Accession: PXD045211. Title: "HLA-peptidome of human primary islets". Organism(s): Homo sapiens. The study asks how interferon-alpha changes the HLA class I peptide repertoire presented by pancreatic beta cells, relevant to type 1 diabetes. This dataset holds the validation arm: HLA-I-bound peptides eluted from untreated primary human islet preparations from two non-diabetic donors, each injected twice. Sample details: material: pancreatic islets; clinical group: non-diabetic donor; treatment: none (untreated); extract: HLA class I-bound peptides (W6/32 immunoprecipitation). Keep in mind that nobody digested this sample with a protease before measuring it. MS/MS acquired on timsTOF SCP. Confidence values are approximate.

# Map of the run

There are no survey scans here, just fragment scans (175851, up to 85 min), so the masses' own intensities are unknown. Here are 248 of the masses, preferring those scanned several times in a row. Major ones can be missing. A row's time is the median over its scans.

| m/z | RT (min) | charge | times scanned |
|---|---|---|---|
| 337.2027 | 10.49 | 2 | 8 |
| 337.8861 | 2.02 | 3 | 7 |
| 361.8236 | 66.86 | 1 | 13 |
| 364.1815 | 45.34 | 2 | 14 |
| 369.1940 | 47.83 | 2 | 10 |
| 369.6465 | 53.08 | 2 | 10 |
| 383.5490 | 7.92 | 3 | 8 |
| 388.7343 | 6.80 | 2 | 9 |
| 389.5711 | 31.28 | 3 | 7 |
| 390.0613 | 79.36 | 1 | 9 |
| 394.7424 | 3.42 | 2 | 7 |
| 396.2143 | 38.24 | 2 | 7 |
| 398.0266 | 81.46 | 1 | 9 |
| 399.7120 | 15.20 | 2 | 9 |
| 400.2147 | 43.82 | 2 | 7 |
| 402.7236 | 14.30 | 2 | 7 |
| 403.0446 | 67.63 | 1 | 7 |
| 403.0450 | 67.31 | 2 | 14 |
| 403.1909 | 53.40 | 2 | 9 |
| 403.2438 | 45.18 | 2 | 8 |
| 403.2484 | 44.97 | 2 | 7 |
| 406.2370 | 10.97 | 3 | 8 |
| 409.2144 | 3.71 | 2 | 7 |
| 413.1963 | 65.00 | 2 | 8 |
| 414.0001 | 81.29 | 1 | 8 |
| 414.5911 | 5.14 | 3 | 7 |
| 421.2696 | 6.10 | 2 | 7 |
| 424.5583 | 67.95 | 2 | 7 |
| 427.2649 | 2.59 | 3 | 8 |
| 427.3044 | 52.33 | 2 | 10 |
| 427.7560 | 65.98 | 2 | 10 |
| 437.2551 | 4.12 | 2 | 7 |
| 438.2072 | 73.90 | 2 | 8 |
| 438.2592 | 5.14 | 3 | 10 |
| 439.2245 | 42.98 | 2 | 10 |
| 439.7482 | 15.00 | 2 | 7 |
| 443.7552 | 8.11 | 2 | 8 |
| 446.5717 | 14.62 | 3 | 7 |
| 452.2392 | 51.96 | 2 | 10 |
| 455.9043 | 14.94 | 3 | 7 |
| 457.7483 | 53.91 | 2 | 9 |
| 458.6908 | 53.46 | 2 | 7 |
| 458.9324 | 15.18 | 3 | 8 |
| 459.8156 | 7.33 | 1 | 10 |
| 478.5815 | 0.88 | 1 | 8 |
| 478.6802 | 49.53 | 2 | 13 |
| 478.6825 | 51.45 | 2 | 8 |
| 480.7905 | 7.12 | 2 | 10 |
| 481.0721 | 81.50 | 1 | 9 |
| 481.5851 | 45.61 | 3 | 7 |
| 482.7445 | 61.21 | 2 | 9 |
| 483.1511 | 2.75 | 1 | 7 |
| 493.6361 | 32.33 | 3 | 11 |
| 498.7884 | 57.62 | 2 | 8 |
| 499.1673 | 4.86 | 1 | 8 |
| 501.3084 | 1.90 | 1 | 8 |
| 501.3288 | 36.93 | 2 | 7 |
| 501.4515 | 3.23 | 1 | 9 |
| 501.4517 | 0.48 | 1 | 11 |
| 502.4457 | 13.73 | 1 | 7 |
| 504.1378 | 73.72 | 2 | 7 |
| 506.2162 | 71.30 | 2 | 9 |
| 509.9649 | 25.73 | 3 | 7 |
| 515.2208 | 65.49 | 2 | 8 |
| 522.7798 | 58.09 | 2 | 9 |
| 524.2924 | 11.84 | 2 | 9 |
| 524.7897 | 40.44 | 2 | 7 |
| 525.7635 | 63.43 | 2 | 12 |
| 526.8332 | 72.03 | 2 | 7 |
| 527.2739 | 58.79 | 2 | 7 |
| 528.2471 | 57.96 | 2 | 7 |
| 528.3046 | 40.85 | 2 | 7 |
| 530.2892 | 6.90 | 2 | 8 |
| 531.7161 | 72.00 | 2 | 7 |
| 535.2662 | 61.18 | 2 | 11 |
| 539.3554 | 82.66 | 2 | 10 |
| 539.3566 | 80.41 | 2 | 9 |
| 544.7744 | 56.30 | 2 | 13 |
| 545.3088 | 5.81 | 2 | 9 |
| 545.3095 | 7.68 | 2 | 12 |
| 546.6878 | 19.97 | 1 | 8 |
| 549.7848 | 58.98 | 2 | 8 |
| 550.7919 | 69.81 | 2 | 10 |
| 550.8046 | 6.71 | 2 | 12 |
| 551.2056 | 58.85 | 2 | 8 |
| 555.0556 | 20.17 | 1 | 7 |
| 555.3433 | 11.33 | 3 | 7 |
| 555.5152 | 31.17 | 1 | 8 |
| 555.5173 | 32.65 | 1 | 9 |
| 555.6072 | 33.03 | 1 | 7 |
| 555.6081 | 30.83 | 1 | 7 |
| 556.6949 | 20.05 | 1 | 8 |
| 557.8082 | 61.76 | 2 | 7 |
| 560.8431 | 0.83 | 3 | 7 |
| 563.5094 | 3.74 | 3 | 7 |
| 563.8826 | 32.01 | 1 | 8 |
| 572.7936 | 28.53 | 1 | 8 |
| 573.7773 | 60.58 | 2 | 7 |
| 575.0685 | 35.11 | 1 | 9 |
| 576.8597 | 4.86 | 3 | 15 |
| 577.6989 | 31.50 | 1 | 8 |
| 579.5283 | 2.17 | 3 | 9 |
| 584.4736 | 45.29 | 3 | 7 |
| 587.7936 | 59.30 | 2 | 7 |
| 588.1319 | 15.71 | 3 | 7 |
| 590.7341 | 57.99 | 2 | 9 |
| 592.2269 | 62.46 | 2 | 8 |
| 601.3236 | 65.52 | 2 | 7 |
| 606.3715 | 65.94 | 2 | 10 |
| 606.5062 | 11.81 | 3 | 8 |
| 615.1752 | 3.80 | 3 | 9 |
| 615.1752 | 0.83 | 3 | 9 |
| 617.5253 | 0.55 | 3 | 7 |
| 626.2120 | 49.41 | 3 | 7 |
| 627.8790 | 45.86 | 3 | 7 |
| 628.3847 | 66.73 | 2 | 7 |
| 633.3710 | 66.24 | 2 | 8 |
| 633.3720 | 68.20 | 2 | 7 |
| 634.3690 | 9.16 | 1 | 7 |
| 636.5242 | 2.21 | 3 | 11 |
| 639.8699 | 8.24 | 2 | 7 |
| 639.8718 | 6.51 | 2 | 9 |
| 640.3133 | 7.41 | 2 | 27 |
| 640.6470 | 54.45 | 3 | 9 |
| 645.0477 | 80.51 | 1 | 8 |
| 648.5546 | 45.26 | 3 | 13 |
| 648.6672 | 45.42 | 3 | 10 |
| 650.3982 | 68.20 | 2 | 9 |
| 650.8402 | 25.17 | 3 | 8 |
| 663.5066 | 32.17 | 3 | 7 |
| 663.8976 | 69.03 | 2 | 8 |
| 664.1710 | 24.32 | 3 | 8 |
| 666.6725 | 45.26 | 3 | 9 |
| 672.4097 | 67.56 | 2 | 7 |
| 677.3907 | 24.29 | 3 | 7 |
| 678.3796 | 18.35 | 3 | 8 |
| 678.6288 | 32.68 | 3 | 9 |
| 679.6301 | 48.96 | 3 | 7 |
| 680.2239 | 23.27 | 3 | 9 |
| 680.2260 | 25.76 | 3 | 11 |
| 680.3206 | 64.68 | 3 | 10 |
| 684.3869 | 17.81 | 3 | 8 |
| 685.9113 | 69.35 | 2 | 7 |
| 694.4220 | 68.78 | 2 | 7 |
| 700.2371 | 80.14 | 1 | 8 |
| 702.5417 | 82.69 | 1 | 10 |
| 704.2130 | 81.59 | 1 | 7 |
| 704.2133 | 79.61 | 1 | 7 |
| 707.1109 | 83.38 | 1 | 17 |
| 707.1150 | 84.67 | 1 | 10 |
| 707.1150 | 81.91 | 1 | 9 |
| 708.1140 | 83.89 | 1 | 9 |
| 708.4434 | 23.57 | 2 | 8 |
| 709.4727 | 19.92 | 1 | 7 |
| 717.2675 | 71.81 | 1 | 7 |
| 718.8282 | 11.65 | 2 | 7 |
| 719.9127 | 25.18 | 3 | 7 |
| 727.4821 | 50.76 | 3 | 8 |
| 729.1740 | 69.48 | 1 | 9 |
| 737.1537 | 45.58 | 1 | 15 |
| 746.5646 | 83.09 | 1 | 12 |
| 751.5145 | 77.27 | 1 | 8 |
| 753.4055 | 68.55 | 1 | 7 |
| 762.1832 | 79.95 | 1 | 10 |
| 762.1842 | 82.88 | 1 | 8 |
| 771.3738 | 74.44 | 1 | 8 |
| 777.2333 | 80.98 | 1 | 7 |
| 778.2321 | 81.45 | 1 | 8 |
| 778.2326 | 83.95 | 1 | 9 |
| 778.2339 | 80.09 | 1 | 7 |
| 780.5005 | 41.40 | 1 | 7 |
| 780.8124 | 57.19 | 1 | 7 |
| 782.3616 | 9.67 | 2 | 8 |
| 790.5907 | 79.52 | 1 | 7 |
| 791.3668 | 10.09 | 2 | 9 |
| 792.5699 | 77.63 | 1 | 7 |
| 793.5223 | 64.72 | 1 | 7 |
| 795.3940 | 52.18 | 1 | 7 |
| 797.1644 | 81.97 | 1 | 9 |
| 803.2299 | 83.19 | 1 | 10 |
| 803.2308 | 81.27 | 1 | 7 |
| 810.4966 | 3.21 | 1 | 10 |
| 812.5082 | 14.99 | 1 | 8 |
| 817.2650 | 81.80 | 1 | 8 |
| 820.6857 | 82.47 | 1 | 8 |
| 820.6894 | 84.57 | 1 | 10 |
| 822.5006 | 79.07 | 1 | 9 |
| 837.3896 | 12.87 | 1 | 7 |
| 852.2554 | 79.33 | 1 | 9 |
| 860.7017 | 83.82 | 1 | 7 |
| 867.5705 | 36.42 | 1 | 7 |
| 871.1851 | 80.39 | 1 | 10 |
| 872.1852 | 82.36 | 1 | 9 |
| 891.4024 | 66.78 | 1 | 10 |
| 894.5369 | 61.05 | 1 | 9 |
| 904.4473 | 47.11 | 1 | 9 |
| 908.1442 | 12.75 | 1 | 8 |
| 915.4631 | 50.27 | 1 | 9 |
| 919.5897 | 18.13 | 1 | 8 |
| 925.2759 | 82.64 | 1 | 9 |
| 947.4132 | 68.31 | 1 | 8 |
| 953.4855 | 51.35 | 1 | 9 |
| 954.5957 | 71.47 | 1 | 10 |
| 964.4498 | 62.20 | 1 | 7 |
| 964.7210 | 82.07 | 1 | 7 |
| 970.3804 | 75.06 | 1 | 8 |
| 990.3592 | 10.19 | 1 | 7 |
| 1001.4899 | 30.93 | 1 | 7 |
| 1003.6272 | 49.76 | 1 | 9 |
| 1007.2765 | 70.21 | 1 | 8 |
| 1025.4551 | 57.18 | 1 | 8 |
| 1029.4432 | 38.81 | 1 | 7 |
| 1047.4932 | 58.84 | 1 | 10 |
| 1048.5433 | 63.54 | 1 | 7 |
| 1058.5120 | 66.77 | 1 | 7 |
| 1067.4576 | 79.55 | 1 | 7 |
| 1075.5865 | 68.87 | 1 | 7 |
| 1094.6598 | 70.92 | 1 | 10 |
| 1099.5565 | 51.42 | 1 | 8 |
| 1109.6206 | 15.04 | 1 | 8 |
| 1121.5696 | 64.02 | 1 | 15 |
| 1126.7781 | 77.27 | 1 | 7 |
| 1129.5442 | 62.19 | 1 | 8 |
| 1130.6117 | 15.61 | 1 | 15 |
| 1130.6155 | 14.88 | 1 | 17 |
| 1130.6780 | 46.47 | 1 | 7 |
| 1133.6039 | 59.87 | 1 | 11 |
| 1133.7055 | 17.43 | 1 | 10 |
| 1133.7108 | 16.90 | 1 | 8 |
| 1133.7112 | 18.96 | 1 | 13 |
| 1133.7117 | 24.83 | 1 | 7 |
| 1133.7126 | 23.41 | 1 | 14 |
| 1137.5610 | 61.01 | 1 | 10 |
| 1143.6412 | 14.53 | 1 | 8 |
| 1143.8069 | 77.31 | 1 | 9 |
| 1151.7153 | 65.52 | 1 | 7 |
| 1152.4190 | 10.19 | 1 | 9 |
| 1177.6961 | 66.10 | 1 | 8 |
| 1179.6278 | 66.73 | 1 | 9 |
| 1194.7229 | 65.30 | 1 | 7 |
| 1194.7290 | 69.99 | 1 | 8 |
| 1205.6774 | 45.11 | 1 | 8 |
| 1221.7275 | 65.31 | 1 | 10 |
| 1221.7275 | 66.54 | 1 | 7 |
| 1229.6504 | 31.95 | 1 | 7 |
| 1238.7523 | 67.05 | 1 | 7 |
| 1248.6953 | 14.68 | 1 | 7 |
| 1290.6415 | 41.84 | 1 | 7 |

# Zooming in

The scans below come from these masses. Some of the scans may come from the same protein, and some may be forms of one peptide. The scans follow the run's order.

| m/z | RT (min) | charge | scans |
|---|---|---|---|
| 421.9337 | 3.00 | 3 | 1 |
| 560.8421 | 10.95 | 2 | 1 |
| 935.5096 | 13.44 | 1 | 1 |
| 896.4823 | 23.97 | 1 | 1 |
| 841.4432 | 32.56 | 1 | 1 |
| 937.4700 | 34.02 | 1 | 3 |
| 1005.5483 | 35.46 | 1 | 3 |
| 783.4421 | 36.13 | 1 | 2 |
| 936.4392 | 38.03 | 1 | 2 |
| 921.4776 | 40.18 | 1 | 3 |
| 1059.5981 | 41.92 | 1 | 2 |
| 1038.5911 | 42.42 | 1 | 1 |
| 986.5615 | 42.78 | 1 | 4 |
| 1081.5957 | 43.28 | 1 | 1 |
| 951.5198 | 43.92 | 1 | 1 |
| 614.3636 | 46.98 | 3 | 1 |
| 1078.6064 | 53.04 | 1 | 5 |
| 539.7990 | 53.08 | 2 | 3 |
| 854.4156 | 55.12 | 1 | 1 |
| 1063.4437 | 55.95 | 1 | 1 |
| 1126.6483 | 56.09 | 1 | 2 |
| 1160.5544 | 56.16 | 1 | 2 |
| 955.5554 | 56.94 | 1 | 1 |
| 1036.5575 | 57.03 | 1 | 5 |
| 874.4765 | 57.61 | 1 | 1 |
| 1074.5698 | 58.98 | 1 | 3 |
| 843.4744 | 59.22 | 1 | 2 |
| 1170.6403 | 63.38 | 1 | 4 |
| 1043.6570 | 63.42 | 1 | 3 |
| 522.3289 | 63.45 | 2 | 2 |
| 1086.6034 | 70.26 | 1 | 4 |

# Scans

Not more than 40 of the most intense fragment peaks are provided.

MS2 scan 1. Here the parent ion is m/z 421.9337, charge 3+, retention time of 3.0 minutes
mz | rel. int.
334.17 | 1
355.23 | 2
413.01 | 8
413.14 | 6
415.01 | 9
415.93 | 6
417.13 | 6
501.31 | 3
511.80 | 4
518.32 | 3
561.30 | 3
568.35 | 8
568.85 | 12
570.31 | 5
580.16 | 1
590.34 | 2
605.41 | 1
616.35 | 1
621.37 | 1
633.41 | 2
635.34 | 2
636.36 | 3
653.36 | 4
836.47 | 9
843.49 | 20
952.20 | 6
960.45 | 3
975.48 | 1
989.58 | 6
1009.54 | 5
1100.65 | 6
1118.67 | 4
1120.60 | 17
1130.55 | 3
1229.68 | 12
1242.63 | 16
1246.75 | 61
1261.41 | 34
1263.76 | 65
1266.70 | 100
Candidate sequences:
  KLKIQQSYKK (90%)
Source protein: Thyroid transcription factor 1-associated protein 26 (CCDC59, Q9P031)
Annotated peaks: 568.35 is y9++ | 989.58 is b8 | 415.93 is p-H2O+++ | 1100.65 is b9-NH3 | 511.80 is y8++ | 1118.67 is y9-NH3 | 653.36 is y5 | 635.34 is y5-H2O

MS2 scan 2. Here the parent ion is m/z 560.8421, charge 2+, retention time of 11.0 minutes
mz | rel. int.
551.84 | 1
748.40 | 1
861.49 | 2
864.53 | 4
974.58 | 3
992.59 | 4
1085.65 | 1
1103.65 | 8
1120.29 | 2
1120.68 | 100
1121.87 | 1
Candidate sequences:
  KQFESKIIK (55%)
  KQNITYLLK (35%)
Source protein: E3 ubiquitin-protein ligase makorin-1 (MKRN1, Q9UHC7), if the peptide is right
Annotated peaks (top candidate): 1120.68 is p | 992.59 is y8 | 864.53 is y7 | 974.58 is b8 | 861.49 is b7 | 551.84 is p-H2O++ | 748.40 is b6

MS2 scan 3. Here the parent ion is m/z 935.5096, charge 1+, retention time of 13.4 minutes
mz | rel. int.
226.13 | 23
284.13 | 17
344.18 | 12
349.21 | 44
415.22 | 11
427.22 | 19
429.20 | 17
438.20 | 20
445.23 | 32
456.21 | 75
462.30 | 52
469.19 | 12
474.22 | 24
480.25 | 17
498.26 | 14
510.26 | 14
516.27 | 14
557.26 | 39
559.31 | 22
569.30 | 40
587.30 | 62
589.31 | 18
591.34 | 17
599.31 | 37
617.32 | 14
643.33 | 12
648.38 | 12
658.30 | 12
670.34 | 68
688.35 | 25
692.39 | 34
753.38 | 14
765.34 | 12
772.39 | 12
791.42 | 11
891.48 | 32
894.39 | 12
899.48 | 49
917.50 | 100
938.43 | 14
Candidate sequences:
  ATATELTTK (99%)
Source protein: E3 ubiquitin-protein ligase makorin-1 (MKRN1, Q9UHC7) (or a close relative)
Annotated peaks: 917.50 is p-H2O | 456.21 is b5-H2O | 670.34 is b7-H2O | 587.30 is b6 | 462.30 is y4 | 349.21 is y3 | 569.30 is b6-H2O | 692.39 is y6 | 445.23 is int TELT | 688.35 is b7 | 474.22 is b5 | 559.31 is a6 | 591.34 is y5 | 344.18 is int TEL | 415.22 is int ATEL

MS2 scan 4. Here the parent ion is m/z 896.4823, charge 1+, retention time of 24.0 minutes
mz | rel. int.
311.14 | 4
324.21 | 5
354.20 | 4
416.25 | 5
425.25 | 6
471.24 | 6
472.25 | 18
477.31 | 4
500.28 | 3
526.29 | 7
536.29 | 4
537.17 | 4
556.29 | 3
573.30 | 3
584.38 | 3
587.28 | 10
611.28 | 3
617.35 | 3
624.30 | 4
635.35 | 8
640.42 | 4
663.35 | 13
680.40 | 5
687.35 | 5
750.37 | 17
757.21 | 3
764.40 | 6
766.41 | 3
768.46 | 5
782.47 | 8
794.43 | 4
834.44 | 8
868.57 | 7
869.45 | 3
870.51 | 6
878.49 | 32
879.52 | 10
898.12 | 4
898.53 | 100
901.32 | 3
Candidate sequences:
  PLVDTHSK (99%)
Source protein: Vimentin (VIM, P08670)
Annotated peaks: 878.49 is p-H2O | 472.25 is y4 | 750.37 is b7 | 663.35 is b6 | 587.28 is y5 | 635.35 is a6 | 526.29 is b5 | 425.25 is b4

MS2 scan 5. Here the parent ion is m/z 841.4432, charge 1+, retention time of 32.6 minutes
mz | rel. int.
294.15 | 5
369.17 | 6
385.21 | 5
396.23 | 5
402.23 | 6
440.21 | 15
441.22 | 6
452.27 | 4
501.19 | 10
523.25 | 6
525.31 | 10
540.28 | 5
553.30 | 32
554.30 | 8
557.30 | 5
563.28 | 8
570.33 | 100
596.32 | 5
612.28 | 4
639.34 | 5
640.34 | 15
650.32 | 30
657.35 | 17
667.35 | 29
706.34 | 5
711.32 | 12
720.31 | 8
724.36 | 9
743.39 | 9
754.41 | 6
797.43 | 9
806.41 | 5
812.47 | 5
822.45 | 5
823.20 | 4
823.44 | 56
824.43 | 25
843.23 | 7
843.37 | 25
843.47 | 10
Candidate sequences:
  SPSPALNGV (99%)
Source protein: Suppressor of cytokine signaling 6 (SOCS6, O14544)
Annotated peaks: 570.33 is y6 | 823.44 is p-H2O | 553.30 is b6 | 650.32 is b7-NH3 | 667.35 is b7 | 824.43 is p-NH3 | 657.35 is y7 | 440.21 is b5 | 640.34 is y7-NH3 | 525.31 is a6 | 724.36 is b8 | 554.30 is b6 isotope | 754.41 is y8 | 369.17 is b4 | 402.23 is y4 | 706.34 is b8-H2O | 639.34 is y7-H2O | 385.21 is y4-NH3 | 396.23 is int PALN

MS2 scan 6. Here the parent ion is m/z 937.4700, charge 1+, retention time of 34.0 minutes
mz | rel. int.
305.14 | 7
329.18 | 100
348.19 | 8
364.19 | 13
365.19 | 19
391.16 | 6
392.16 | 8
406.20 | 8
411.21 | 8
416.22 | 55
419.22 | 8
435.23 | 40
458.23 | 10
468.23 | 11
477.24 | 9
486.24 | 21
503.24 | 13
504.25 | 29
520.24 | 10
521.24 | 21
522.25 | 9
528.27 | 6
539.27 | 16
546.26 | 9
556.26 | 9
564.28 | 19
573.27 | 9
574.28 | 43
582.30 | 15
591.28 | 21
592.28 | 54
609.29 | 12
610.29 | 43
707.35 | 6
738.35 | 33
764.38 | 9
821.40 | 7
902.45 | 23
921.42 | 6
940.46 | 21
Candidate sequences:
  SLYASSPGGV (90%)
Source protein: Vimentin (VIM, P08670)
Annotated peaks: 329.18 is y4 | 416.22 is y5 | 574.28 is y7 | 435.23 is b4 | 504.25 is b5-H2O | 591.28 is b6-H2O | 364.19 is b3 | 503.24 is y6 | 609.29 is b6 | 522.25 is b5 | 556.26 is y7-H2O | 348.19 is int LYA

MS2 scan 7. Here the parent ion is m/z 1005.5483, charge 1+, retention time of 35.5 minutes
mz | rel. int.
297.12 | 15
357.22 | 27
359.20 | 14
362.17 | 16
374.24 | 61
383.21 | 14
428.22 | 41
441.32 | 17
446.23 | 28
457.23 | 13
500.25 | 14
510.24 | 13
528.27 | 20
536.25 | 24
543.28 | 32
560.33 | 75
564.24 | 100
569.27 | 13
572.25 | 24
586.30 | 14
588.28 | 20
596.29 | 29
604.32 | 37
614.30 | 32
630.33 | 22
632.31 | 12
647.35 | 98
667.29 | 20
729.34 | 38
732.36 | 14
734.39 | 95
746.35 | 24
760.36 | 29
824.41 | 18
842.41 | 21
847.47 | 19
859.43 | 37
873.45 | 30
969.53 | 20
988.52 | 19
Candidate sequences:
  GTLSSWNLK (99%)
Source protein: Putative inactive carbonic anhydrase 5B-like protein (CA5BP1, Q8WTZ4)
Annotated peaks: 647.35 is y5 | 734.39 is y6 | 560.33 is y4 | 374.24 is y3 | 428.22 is b5-H2O | 729.34 is b7-NH3 | 604.32 is a6 | 859.43 is b8 | 543.28 is y4-NH3 | 614.30 is b6-H2O | 446.23 is b5 | 746.35 is b7 | 630.33 is y5-NH3 | 842.41 is b8-NH3 | 847.47 is y7 | 988.52 is p-NH3 | 359.20 is b4 | 632.31 is b6

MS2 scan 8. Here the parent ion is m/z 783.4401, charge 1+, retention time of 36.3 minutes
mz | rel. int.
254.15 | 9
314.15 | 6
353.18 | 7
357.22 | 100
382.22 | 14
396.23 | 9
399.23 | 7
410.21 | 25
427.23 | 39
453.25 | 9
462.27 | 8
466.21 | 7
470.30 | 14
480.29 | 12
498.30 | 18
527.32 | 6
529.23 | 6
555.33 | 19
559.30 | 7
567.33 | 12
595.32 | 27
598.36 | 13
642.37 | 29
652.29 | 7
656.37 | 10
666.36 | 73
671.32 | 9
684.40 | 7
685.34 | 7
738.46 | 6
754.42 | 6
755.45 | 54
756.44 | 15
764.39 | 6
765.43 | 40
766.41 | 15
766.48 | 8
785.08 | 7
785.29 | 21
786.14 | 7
Candidate sequences:
  GQAGLPAAV (99%)
Source protein: Major facilitator superfamily domain-containing protein 3 (MFSD3, Q96ES6)
Annotated peaks: 357.22 is y4 | 666.36 is b8 | 765.43 is p-H2O | 427.23 is b5 | 595.32 is b7 | 410.21 is b5-NH3 | 766.41 is p-NH3 | 470.30 is y5 | 598.36 is y7 | 567.33 is a7 | 399.23 is a5 | 527.32 is y6 | 314.15 is b4

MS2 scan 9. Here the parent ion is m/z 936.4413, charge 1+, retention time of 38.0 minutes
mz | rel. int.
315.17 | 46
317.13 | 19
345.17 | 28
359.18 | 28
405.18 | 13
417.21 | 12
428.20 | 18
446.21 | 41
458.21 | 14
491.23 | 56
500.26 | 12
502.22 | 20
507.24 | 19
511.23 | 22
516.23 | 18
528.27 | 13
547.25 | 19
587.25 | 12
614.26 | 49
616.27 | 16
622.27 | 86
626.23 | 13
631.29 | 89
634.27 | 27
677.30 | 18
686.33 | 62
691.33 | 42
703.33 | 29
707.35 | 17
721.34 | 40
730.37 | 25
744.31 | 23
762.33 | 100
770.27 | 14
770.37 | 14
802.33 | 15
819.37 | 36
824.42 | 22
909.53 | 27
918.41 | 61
Candidate sequences:
  SQVMQGMGV (99%)
Source protein: Heterogeneous nuclear ribonucleoprotein F (HNRNPF, P52597)
Annotated peaks: 762.33 is b7 | 631.29 is b6 | 622.27 is y6 | 918.41 is p-H2O | 491.23 is y5 | 614.26 is b6-NH3 | 315.17 is b3 | 446.21 is b4 | 721.34 is y7 | 819.37 is b8 | 359.18 is int QVM | 744.31 is b7-H2O | 317.13 is int MQG | 428.20 is b4-H2O | 802.33 is b8-NH3

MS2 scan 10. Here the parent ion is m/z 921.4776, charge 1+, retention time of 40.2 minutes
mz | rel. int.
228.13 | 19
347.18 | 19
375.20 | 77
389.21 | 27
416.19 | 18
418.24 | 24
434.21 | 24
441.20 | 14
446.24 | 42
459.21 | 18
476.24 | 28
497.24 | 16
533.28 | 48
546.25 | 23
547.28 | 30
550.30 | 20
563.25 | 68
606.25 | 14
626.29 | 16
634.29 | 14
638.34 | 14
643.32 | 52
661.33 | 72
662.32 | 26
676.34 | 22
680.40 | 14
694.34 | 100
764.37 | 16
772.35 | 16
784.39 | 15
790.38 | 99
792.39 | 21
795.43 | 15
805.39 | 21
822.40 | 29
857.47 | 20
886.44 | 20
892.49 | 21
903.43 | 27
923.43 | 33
Candidate sequences:
  VQFASQEL (65%)
  VQFASQEI (30%)
Source protein: Heterogeneous nuclear ribonucleoprotein F (HNRNPF, P52597) (or a close relative)
Annotated peaks (top candidate): 694.34 is y6 | 790.38 is b7 | 375.20 is b3 | 661.33 is b6 | 643.32 is b6-H2O | 533.28 is b5 | 446.24 is b4 | 547.28 is y5 | 822.40 is y7 | 476.24 is y4 | 389.21 is y3 | 418.24 is a4 | 434.21 is int QFAS | 676.34 is y6-H2O | 347.18 is int QFA | 228.13 is b2 | 459.21 is y4-NH3

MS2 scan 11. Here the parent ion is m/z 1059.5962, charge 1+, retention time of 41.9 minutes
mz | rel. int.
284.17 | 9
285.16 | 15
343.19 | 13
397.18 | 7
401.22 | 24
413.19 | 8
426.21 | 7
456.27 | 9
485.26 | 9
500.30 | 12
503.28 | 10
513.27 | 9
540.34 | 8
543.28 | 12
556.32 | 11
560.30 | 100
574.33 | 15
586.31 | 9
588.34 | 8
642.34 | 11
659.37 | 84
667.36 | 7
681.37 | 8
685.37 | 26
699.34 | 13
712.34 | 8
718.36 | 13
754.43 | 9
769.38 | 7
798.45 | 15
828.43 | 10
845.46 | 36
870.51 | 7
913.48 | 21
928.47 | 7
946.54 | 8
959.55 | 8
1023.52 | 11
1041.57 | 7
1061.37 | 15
Candidate sequences:
  TLWVGQLDK (99%)
Source protein: SR-related and CTD-associated factor 4 (SCAF4, O95104)
Annotated peaks: 560.30 is y5 | 659.37 is y6 | 845.46 is y7 | 685.37 is b6 | 401.22 is b3 | 913.48 is b8 | 285.16 is int VGQ | 798.45 is b7 | 500.30 is b4 | 543.28 is y5-NH3 | 642.34 is y6-NH3 | 503.28 is y4 | 828.43 is y7-NH3 | 456.27 is int LWVG | 667.36 is b6-H2O | 1041.57 is p-H2O

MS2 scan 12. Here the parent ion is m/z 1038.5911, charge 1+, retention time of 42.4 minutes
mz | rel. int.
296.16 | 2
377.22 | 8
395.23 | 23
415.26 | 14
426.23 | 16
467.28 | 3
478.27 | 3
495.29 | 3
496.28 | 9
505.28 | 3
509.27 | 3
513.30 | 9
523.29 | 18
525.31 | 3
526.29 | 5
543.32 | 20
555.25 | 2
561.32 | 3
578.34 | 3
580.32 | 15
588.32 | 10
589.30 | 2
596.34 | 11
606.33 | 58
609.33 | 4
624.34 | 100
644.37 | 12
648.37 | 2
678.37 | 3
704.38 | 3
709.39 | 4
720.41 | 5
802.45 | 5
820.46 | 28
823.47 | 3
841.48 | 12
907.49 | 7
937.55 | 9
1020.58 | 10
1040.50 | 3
Candidate sequences:
  TPPVTQPVSL (99%)
Source protein: SR-related and CTD-associated factor 4 (SCAF4, O95104)
Annotated peaks: 624.34 is b6 | 606.33 is b6-H2O | 820.46 is b8 | 395.23 is b4 | 543.32 is y5 | 523.29 is int PPVTQ | 426.23 is int PVTQ | 415.26 is y4 | 644.37 is y6 | 596.34 is a6 | 1020.58 is p-H2O | 496.28 is b5 | 937.55 is y9 | 907.49 is b9 | 802.45 is b8-H2O | 526.29 is y5-NH3 | 478.27 is b5-H2O | 823.47 is y8-NH3 | 704.38 is b7-NH3 | 525.31 is y5-H2O | 296.16 is b3

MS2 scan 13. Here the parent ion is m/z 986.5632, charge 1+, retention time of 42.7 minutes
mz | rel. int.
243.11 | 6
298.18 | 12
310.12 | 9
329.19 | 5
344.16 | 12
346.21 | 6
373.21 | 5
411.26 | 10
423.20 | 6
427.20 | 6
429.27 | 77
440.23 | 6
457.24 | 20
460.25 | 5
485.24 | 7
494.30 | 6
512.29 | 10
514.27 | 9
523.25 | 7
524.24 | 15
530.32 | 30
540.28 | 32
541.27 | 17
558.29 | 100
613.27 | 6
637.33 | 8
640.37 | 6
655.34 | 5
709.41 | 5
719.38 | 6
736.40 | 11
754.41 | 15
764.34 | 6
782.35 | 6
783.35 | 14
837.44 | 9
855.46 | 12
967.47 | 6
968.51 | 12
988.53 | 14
Candidate sequences:
  TINQTPVTL (99%)
Source protein: Splicing factor U2AF 65 kDa subunit (U2AF2, P26368)
Annotated peaks: 558.29 is b5 | 429.27 is y4 | 540.28 is b5-H2O | 530.32 is y5 | 457.24 is b4 | 541.27 is b5-NH3 | 754.41 is b7 | 344.16 is int NQT | 855.46 is b8 | 298.18 is int TPV | 736.40 is b7-H2O | 411.26 is y4-H2O | 837.44 is b8-H2O | 637.33 is b6-H2O | 640.37 is y6-H2O | 243.11 is int NQ | 655.34 is b6

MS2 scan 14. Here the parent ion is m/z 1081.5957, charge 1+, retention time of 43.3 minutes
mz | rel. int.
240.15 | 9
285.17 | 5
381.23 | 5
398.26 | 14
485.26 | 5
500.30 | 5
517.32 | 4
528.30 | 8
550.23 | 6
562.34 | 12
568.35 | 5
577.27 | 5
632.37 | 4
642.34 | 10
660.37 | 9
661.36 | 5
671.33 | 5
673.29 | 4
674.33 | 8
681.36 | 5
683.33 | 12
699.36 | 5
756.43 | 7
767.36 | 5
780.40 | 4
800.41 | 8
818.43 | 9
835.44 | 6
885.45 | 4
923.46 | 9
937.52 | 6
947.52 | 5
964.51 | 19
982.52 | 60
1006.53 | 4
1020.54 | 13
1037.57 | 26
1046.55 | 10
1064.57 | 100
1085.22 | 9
Candidate sequences:
  RQIFNGTFV (90%)
Source protein: Large ribosomal subunit protein uL30 (RPL7, P18124)
Annotated peaks: 1064.57 is p-NH3 | 964.51 is b8 | 398.26 is b3 | 642.34 is b5-NH3 | 800.41 is b7-NH3 | 528.30 is b4-NH3 | 285.17 is b2 | 699.36 is b6-NH3 | 780.40 is y7-NH3

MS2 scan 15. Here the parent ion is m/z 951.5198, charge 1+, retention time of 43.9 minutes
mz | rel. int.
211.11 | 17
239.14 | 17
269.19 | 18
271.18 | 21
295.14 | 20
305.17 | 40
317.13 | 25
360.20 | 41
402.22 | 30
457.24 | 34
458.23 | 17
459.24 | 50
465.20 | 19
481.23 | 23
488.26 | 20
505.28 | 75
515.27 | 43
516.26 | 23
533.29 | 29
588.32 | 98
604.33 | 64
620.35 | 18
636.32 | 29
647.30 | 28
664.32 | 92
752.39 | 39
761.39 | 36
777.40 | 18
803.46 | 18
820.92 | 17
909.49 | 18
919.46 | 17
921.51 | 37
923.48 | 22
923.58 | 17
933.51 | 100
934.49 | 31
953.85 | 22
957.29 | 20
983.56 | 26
Candidate sequences:
  SLFAGGMLR (99%)
Source protein: Transmembrane emp24 domain-containing protein 9 (TMED9, Q9BVK6)
Annotated peaks: 933.51 is p-H2O | 664.32 is b7 | 505.28 is a6 | 604.33 is y6 | 459.24 is y4-NH3 | 515.27 is b6-H2O | 934.49 is p-NH3 | 636.32 is a7 | 533.29 is b6 | 317.13 is int AGGM | 516.26 is y5-NH3 | 777.40 is b8 | 458.23 is b5-H2O

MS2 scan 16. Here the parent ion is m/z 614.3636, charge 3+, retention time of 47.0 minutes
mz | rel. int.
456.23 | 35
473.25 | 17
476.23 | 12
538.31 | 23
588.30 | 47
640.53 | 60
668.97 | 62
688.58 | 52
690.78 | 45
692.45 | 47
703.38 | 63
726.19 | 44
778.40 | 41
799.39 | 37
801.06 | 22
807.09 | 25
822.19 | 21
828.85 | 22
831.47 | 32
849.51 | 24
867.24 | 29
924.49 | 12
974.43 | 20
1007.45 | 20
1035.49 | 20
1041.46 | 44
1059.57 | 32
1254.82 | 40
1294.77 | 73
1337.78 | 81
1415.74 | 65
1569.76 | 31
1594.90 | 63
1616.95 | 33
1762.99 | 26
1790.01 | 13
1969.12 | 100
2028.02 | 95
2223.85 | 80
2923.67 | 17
Candidate sequences: no confident match

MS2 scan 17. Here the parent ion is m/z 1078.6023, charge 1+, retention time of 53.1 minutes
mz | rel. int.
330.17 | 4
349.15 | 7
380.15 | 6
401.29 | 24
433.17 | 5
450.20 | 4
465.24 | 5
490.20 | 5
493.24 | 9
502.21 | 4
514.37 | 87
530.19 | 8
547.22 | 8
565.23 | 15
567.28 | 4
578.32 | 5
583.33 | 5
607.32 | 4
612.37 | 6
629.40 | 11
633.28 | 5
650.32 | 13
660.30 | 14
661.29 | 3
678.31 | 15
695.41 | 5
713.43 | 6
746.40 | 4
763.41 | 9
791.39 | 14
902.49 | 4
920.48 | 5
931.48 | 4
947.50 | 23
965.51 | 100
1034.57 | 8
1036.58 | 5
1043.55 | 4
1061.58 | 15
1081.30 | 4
Candidate sequences:
  GQYTDLLRL (99%)
Source protein: Serine/threonine-protein phosphatase PP1-beta catalytic subunit (PPP1CB, P62140)
Annotated peaks: 514.37 is y4 | 401.29 is y3 | 947.50 is b8 | 678.31 is b6 | 565.23 is b5 | 1061.58 is p-NH3 | 660.30 is b6-H2O | 791.39 is b7 | 650.32 is a6 | 629.40 is y5 | 493.24 is int YTDL | 763.41 is a7 | 547.22 is b5-H2O | 349.15 is b3 | 713.43 is y6-NH3 | 380.15 is int YTD | 612.37 is y5-NH3 | 433.17 is b4-NH3 | 330.17 is int TDL | 450.20 is b4 | 661.29 is b6-NH3

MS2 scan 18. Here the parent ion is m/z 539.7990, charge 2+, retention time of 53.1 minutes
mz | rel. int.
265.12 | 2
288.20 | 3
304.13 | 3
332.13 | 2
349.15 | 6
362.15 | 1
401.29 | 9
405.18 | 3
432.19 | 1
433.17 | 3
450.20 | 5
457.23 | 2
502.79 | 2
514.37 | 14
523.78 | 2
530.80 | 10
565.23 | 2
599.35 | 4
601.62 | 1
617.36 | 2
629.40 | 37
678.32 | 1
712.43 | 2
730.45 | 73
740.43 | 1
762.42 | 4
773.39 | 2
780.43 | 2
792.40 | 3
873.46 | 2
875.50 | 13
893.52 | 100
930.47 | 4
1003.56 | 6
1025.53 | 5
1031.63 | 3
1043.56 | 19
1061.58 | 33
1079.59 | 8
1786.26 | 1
The same neutral mass as scan 17, in a different charge state and at about the same time. The peaks in common include scan 17's b3, b4, b5, b6, y3, y4 and y5.
Candidate sequences:
  GQYTDLLRL (99%)
Source protein: Serine/threonine-protein phosphatase PP1-beta catalytic subunit (PPP1CB, P62140)
Annotated peaks: 893.52 is y7 | 730.45 is y6 | 629.40 is y5 | 514.37 is y4 | 875.50 is y7-H2O | 530.80 is p-H2O++ | 401.29 is y3 | 1003.56 is y8-H2O | 349.15 is b3 | 450.20 is b4 | 930.47 is b8-NH3 | 288.20 is y2 | 433.17 is b4-NH3 | 773.39 is b7-H2O | 712.43 is y6-H2O | 332.13 is b3-NH3 | 265.12 is int YT | 565.23 is b5 | 678.32 is b6 | 432.19 is b4-H2O

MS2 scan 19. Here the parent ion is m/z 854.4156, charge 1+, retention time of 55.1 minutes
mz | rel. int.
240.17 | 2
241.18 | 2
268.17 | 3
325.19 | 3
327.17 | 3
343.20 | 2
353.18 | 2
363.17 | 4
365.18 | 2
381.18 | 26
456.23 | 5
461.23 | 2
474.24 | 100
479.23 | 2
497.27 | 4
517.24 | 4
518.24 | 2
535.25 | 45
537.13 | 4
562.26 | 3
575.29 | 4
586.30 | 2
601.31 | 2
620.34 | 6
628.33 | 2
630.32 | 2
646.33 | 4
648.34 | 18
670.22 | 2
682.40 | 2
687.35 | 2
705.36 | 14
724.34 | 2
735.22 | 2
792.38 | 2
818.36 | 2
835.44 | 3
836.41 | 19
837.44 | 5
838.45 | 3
Candidate sequences:
  [Gln->pyro-Glu]-QPATPGLGM (99%)
Source protein: Transmembrane emp24 domain-containing protein 9 (TMED9, Q9BVK6)
Annotated peaks: 474.24 is y5 | 535.25 is b6 | 381.18 is b4 | 836.41 is p-H2O | 648.34 is b7 | 705.36 is b8 | 620.34 is a7 | 363.17 is b4-H2O | 646.33 is y7 | 575.29 is y6 | 517.24 is b6-H2O | 325.19 is int PGLG | 268.17 is int PGL | 327.17 is int ATPG | 687.35 is b8-H2O | 518.24 is b6-H2O isotope | 353.18 is a4

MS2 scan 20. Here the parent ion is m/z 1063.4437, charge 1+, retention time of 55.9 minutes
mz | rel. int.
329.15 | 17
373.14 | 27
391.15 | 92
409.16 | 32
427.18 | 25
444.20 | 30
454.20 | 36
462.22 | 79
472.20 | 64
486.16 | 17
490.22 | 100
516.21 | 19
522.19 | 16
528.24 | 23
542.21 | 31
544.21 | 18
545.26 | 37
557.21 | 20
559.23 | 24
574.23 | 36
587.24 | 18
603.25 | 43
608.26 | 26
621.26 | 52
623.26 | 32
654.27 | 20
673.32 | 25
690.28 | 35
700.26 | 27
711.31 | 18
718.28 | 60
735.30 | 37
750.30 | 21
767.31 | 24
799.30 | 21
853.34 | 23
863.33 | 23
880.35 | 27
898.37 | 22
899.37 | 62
Candidate sequences:
  SSTDVMNYF (99%)
Source protein: Regenerating islet-derived protein 3-gamma (REG3G, Q6UW15)
Annotated peaks: 490.22 is b5 | 391.15 is b4 | 462.22 is a5 | 472.20 is b5-H2O | 718.28 is b7-NH3 | 621.26 is b6 | 603.25 is b6-H2O | 735.30 is b7 | 574.23 is y4 | 409.16 is int MNY | 373.14 is b4-H2O | 880.35 is b8-H2O | 673.32 is y5 | 898.37 is b8 | 557.21 is y4-NH3 | 329.15 is y2

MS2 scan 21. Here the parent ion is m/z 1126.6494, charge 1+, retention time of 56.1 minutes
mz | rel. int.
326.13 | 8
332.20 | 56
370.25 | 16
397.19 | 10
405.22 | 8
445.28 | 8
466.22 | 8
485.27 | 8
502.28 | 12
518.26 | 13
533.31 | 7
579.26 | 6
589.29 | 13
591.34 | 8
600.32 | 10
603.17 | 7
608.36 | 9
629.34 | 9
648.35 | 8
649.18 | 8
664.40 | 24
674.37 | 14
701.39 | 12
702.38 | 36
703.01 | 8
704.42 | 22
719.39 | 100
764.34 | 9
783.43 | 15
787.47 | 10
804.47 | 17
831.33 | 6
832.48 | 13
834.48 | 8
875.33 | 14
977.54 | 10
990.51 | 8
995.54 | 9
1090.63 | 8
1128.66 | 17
Candidate sequences:
  ALFMKQIYL (99%)
Source protein: Dynein regulatory complex protein 11 (IQCA1, Q86XH1)
Annotated peaks: 719.39 is b6 | 332.20 is b3 | 702.38 is b6-NH3 | 664.40 is y5 | 804.47 is a7 | 370.25 is int KQI | 832.48 is b7 | 701.39 is b6-H2O | 977.54 is b8-H2O | 995.54 is b8 | 591.34 is b5 | 533.31 is int KQIY

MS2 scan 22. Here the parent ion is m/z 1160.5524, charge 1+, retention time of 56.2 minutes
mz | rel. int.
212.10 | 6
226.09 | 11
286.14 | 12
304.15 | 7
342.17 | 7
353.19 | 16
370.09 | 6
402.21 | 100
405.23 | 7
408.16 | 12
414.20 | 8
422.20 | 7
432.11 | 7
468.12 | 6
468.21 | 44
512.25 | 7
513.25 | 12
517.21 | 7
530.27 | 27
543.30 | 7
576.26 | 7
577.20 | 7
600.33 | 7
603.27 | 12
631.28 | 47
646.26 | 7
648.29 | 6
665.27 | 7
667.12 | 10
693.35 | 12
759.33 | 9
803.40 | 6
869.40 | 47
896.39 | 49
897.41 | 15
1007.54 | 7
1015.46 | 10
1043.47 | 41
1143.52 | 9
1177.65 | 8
Candidate sequences:
  [Gln->pyro-Glu]-QLQDYQHFV (99%)
Source protein: Protein Shroom3 (SHROOM3, Q8TF72) (or a close relative)
Annotated peaks: 402.21 is y3 | 896.39 is b7 | 631.28 is b5 | 468.21 is b4 | 1043.47 is b8 | 530.27 is y4 | 353.19 is b3 | 603.27 is a5 | 693.35 is y5 | 513.25 is y4-NH3 | 1015.46 is a8 | 759.33 is b6 | 1143.52 is p-NH3 | 576.26 is int YQHF

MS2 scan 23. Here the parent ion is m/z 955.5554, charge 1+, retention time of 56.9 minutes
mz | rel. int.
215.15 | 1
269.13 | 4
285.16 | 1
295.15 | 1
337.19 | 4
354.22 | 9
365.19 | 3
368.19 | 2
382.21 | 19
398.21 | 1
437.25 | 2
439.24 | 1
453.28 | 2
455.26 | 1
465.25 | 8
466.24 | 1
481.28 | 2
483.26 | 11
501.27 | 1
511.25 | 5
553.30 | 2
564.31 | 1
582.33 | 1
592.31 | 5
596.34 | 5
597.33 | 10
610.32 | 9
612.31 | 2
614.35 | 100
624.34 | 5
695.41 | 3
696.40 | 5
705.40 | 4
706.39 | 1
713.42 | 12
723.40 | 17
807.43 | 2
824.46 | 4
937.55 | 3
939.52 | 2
Candidate sequences:
  EIVPNGITL (99%)
Source protein: Heterogeneous nuclear ribonucleoprotein F (HNRNPF, P52597) (or a close relative)
Annotated peaks: 614.35 is y6 | 382.21 is int PNGI | 723.40 is b7 | 713.42 is y7 | 483.26 is int PNGIT | 597.33 is y6-NH3 | 610.32 is b6 | 696.40 is y7-NH3 | 596.34 is y6-H2O | 592.31 is b6-H2O | 824.46 is b8 | 269.13 is int PNG | 705.40 is b7-H2O | 695.41 is y7-H2O | 937.55 is p-H2O | 368.19 is int VPNG | 553.30 is b5 | 807.43 is b8-NH3 | 706.39 is b7-NH3 | 582.33 is a6 | 285.16 is int NGI

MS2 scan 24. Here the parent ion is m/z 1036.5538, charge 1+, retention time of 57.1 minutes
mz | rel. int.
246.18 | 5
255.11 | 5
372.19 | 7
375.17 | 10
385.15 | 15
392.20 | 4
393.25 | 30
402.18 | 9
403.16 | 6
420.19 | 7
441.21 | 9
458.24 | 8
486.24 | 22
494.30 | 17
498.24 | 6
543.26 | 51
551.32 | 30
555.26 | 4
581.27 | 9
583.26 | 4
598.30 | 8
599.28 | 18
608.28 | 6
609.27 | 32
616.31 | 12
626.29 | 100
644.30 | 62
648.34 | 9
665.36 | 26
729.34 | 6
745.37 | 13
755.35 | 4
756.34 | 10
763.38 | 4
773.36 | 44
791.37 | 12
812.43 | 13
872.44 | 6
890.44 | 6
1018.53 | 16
Candidate sequences:
  [Gln->pyro-Glu]-QIFNGTFVK (99%)
Source protein: Large ribosomal subunit protein uL30 (RPL7, P18124)
Annotated peaks: 626.29 is b6-H2O | 644.30 is b6 | 543.26 is b5 | 773.36 is b7-H2O | 551.32 is y5 | 393.25 is y3 | 665.36 is y6 | 486.24 is b4 | 494.30 is y4 | 1018.53 is p-H2O | 812.43 is y7 | 791.37 is b7 | 616.31 is a6 | 648.34 is y6-NH3 | 458.24 is a4 | 420.19 is int FNGT | 372.19 is b3 | 872.44 is b8-H2O | 890.44 is b8 | 246.18 is y2 | 763.38 is a7

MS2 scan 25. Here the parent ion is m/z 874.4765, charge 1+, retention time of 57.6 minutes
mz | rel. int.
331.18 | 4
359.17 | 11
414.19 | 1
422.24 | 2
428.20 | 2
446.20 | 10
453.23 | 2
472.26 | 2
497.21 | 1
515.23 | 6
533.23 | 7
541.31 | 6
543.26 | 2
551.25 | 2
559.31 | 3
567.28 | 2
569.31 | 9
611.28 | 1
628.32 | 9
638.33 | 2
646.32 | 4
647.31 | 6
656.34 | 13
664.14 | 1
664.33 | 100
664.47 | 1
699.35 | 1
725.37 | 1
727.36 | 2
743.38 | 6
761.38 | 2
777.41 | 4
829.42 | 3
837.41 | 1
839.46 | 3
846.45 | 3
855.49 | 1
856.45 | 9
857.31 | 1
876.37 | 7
Candidate sequences:
  PLPNFSSL (99%)
Source protein: Vimentin (VIM, P08670)
Annotated peaks: 664.33 is y6 | 656.34 is b6 | 359.17 is int PNF | 446.20 is int PNFS | 856.45 is p-H2O | 569.31 is b5 | 533.23 is int PNFSS | 647.31 is y6-NH3 | 541.31 is a5 | 743.38 is b7 | 777.41 is y7 | 646.32 is y6-H2O | 422.24 is b4 | 567.28 is y5 | 453.23 is y4 | 638.33 is b6-H2O | 472.26 is int LPNF | 725.37 is b7-H2O

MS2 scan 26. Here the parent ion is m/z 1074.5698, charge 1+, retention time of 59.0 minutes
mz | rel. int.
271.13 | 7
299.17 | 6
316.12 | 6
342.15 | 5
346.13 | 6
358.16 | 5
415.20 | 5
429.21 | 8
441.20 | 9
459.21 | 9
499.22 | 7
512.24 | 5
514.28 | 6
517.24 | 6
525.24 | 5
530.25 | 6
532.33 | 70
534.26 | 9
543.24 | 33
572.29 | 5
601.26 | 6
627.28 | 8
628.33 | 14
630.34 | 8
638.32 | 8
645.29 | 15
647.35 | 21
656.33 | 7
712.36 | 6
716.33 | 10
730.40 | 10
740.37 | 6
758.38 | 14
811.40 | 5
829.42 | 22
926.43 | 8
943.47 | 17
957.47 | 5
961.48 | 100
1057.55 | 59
Candidate sequences:
  NLAEDIMRL (99%)
Source protein: Vimentin (VIM, P08670)
Annotated peaks: 532.33 is y4 | 1057.55 is p-NH3 | 543.24 is b5 | 829.42 is y7-H2O | 647.35 is y5 | 943.47 is b8 | 628.33 is a6 | 758.38 is y6-H2O | 630.34 is y5-NH3 | 926.43 is b8-NH3 | 638.32 is b6-H2O | 656.33 is b6 | 316.12 is int AED | 299.17 is b3 | 358.16 is int EDI | 525.24 is b5-H2O

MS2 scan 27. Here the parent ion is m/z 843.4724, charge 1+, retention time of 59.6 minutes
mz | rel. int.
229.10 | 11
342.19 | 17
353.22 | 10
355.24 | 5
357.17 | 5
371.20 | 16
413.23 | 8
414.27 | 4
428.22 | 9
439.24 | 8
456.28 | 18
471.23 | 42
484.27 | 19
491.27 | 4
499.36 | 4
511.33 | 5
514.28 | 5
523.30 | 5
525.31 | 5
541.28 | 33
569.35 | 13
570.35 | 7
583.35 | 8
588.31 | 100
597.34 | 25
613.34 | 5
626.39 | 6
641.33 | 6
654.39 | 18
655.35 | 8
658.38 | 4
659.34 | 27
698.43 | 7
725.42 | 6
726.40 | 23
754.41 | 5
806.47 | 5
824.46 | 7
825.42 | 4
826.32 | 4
Candidate sequences:
  ALAPMLEV (95%)
Source protein: ER membrane protein complex subunit 8 (EMC8, O43402)
Annotated peaks: 588.31 is y5 | 471.23 is int PMLE | 659.34 is y6 | 597.34 is b6 | 726.40 is b7 | 484.27 is b5 | 342.19 is int PML | 569.35 is a6 | 229.10 is int PM | 353.22 is b4 | 413.23 is int LAPM | 570.35 is a6 isotope | 641.33 is y6-H2O | 754.41 is y7-H2O | 491.27 is y4

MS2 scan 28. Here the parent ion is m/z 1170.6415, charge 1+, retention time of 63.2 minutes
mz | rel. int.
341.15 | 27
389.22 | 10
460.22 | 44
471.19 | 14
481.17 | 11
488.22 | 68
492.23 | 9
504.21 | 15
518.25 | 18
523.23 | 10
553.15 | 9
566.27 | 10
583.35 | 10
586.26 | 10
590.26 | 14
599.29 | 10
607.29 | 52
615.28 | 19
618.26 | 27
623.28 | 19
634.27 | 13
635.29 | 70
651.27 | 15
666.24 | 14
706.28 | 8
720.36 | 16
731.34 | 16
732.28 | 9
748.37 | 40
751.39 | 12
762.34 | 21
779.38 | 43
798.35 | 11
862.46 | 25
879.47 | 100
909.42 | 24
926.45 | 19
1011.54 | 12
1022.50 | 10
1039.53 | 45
Candidate sequences:
  KYPENFFLL (99%)
Source protein: Serine/threonine-protein phosphatase PP1-beta catalytic subunit (PPP1CB, P62140) (or a close relative)
Annotated peaks: 879.47 is y7 | 635.29 is int PENFF | 488.22 is int PENF | 1039.53 is b8 | 779.38 is b6 | 748.37 is int PENFFL | 341.15 is int PEN | 862.46 is y7-NH3 | 909.42 is b7-NH3 | 762.34 is b6-NH3 | 615.28 is b5-NH3 | 926.45 is b7 | 504.21 is int YPEN | 1011.54 is a8 | 751.39 is a6 | 389.22 is b3 | 1022.50 is b8-NH3

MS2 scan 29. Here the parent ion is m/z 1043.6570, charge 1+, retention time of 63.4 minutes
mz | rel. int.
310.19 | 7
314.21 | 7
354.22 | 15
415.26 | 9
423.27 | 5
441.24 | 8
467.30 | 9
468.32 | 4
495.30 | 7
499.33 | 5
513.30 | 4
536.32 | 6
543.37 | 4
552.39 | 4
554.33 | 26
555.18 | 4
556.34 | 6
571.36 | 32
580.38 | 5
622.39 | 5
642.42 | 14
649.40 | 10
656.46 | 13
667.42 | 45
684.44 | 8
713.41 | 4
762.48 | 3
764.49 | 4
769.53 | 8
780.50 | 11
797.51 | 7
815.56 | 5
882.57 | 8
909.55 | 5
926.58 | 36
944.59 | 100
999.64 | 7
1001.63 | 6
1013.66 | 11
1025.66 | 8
Candidate sequences:
  SLITRLLEV (99%)
Source protein: Serine/threonine-protein phosphatase PP1-beta catalytic subunit (PPP1CB, P62140)
Annotated peaks: 667.42 is b6-NH3 | 926.58 is b8 | 571.36 is b5 | 554.33 is b5-NH3 | 656.46 is a6 | 780.50 is b7-NH3 | 415.26 is b4 | 684.44 is b6 | 769.53 is a7 | 1025.66 is p-H2O | 797.51 is b7 | 314.21 is b3 | 909.55 is b8-NH3 | 543.37 is a5 | 713.41 is y6-NH3

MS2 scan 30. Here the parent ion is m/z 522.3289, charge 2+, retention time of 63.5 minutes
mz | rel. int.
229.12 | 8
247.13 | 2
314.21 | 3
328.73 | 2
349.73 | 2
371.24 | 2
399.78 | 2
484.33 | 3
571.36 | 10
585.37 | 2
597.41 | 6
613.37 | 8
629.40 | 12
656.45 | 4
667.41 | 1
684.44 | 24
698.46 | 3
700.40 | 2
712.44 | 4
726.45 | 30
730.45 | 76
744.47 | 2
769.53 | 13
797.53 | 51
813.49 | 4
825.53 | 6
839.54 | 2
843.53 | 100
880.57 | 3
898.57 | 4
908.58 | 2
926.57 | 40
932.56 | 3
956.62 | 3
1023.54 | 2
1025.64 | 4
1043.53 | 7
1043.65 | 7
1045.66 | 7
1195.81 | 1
Same neutral mass as scan 29, at another charge and at about the same time. Shared peaks include scan 29's b3, b5, b6, b7 and b8.
Candidate sequences:
  SLITRLLEV (99%)
Source protein: Serine/threonine-protein phosphatase PP1-beta catalytic subunit (PPP1CB, P62140)
Annotated peaks: 843.53 is y7 | 730.45 is y6 | 797.53 is b7 | 926.57 is b8 | 684.44 is b6 | 769.53 is a7 | 629.40 is y5 | 571.36 is b5 | 229.12 is y2-H2O | 1043.65 is p | 825.53 is y7-H2O | 712.44 is y6-H2O | 898.57 is a8 | 656.45 is a6 | 956.62 is y8 | 484.33 is int LITR | 314.21 is b3 | 371.24 is int ITR

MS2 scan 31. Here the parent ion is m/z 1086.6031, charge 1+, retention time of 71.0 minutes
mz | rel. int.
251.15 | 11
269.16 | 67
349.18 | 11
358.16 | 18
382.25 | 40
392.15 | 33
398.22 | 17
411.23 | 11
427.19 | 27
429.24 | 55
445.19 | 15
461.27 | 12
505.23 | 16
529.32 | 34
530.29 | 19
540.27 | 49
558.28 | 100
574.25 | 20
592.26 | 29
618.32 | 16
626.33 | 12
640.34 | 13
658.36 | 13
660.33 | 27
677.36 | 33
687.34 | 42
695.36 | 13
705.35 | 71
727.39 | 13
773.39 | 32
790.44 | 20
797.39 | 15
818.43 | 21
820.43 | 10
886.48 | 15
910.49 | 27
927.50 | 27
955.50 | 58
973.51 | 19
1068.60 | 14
Candidate sequences:
  SIIDEFLHI (99%)
Source protein: Eukaryotic translation initiation factor 4 gamma 3 (EIF4G3, O43432)
Annotated peaks: 558.28 is b5 | 705.35 is b6 | 269.16 is y2 | 955.50 is b8 | 429.24 is b4 | 540.27 is b5-H2O | 687.34 is b6-H2O | 382.25 is y3 | 529.32 is y4 | 677.36 is a6 | 392.15 is int DEF | 773.39 is y6 | 927.50 is a8 | 818.43 is b7 | 790.44 is a7 | 530.29 is a5 | 358.16 is int IDE | 398.22 is int FLH | 505.23 is int IDEF | 886.48 is y7 | 1068.60 is p-H2O | 640.34 is y5-H2O | 658.36 is y5 | 251.15 is y2-H2O | 411.23 is b4-H2O

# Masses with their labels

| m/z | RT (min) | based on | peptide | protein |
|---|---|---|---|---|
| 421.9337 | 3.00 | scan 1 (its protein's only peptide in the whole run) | KLKIQQSYKK | CCDC59 (rests on one peptide) |
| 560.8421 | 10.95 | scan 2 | KQFESKIIK (uncertain) | MKRN1, if the peptide is right |
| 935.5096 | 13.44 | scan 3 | ATATELTTK | MKRN1 (or a close relative) |
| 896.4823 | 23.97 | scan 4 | PLVDTHSK | VIM |
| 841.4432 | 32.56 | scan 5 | SPSPALNGV | SOCS6 |
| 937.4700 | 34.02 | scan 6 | SLYASSPGGV | VIM |
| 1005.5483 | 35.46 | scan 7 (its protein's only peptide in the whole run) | GTLSSWNLK | CA5BP1 (rests on one peptide) |
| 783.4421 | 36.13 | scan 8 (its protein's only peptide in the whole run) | GQAGLPAAV | MFSD3 (rests on one peptide) |
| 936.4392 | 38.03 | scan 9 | SQVMQGMGV | HNRNPF |
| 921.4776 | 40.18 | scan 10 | VQFASQEL (I or L uncertain) | HNRNPF (or a close relative) |
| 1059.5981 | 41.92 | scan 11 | TLWVGQLDK | SCAF4 |
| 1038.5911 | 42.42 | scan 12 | TPPVTQPVSL | SCAF4 |
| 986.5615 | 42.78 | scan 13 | TINQTPVTL | U2AF2 |
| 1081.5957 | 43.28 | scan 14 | RQIFNGTFV | RPL7 |
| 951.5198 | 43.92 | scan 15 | SLFAGGMLR | TMED9 |
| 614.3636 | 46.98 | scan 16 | unlabelled | - |
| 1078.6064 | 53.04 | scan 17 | GQYTDLLRL | PPP1CB |
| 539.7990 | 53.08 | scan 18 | GQYTDLLRL | PPP1CB |
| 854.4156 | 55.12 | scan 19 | [Gln->pyro-Glu]-QPATPGLGM | TMED9 |
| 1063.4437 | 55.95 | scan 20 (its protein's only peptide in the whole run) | SSTDVMNYF | REG3G (rests on one peptide) |
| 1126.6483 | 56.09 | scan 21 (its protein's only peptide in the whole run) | ALFMKQIYL | IQCA1 (rests on one peptide) |
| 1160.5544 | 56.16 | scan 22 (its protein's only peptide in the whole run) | [Gln->pyro-Glu]-QLQDYQHFV | SHROOM3 (or a close relative) (rests on one peptide) |
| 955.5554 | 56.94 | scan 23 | EIVPNGITL | HNRNPF (or a close relative) |
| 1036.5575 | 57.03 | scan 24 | [Gln->pyro-Glu]-QIFNGTFVK | RPL7 |
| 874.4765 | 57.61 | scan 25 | PLPNFSSL | VIM |
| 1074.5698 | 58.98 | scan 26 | NLAEDIMRL | VIM |
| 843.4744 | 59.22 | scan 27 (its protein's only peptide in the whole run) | ALAPMLEV | EMC8 (rests on one peptide) |
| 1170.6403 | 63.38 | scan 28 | KYPENFFLL | PPP1CB (or a close relative) |
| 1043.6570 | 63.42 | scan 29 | SLITRLLEV | PPP1CB |
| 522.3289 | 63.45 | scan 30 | SLITRLLEV | PPP1CB |
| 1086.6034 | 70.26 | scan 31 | SIIDEFLHI | EIF4G3 |

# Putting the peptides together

- Scans 4, 6, 25 and 26: 4 peptides of Vimentin (VIM, P08670). These scans cover residues 51-60, 177-185, 414-421 and 432-439 of its 466 residues.
- Scans 9, 10 and 23: 3 peptides of Heterogeneous nuclear ribonucleoprotein F (HNRNPF, P52597). These scans cover residues 135-143, 157-164 and 374-382 of its 415 residues. 2 of the peptides could also come from a close relative.
- Scans 11 and 12: 2 peptides of SR-related and CTD-associated factor 4 (SCAF4, O95104). These scans cover residues 509-517 and 819-828 of its 1147 residues.
- Scans 14 and 24: 2 peptides of Large ribosomal subunit protein uL30 (RPL7, P18124). These scans cover residues 115-124 of its 248 residues.
- Scans 15 and 19: 2 peptides of Transmembrane emp24 domain-containing protein 9 (TMED9, Q9BVK6). These scans cover residues 77-85 and 130-138 of its 235 residues.
- Scans 17, 18, 28, 29 and 30: 3 peptides of Serine/threonine-protein phosphatase PP1-beta catalytic subunit (PPP1CB, P62140). These scans cover residues 10-18, 66-74 and 112-120 of its 327 residues. 1 of the peptides could also come from a close relative.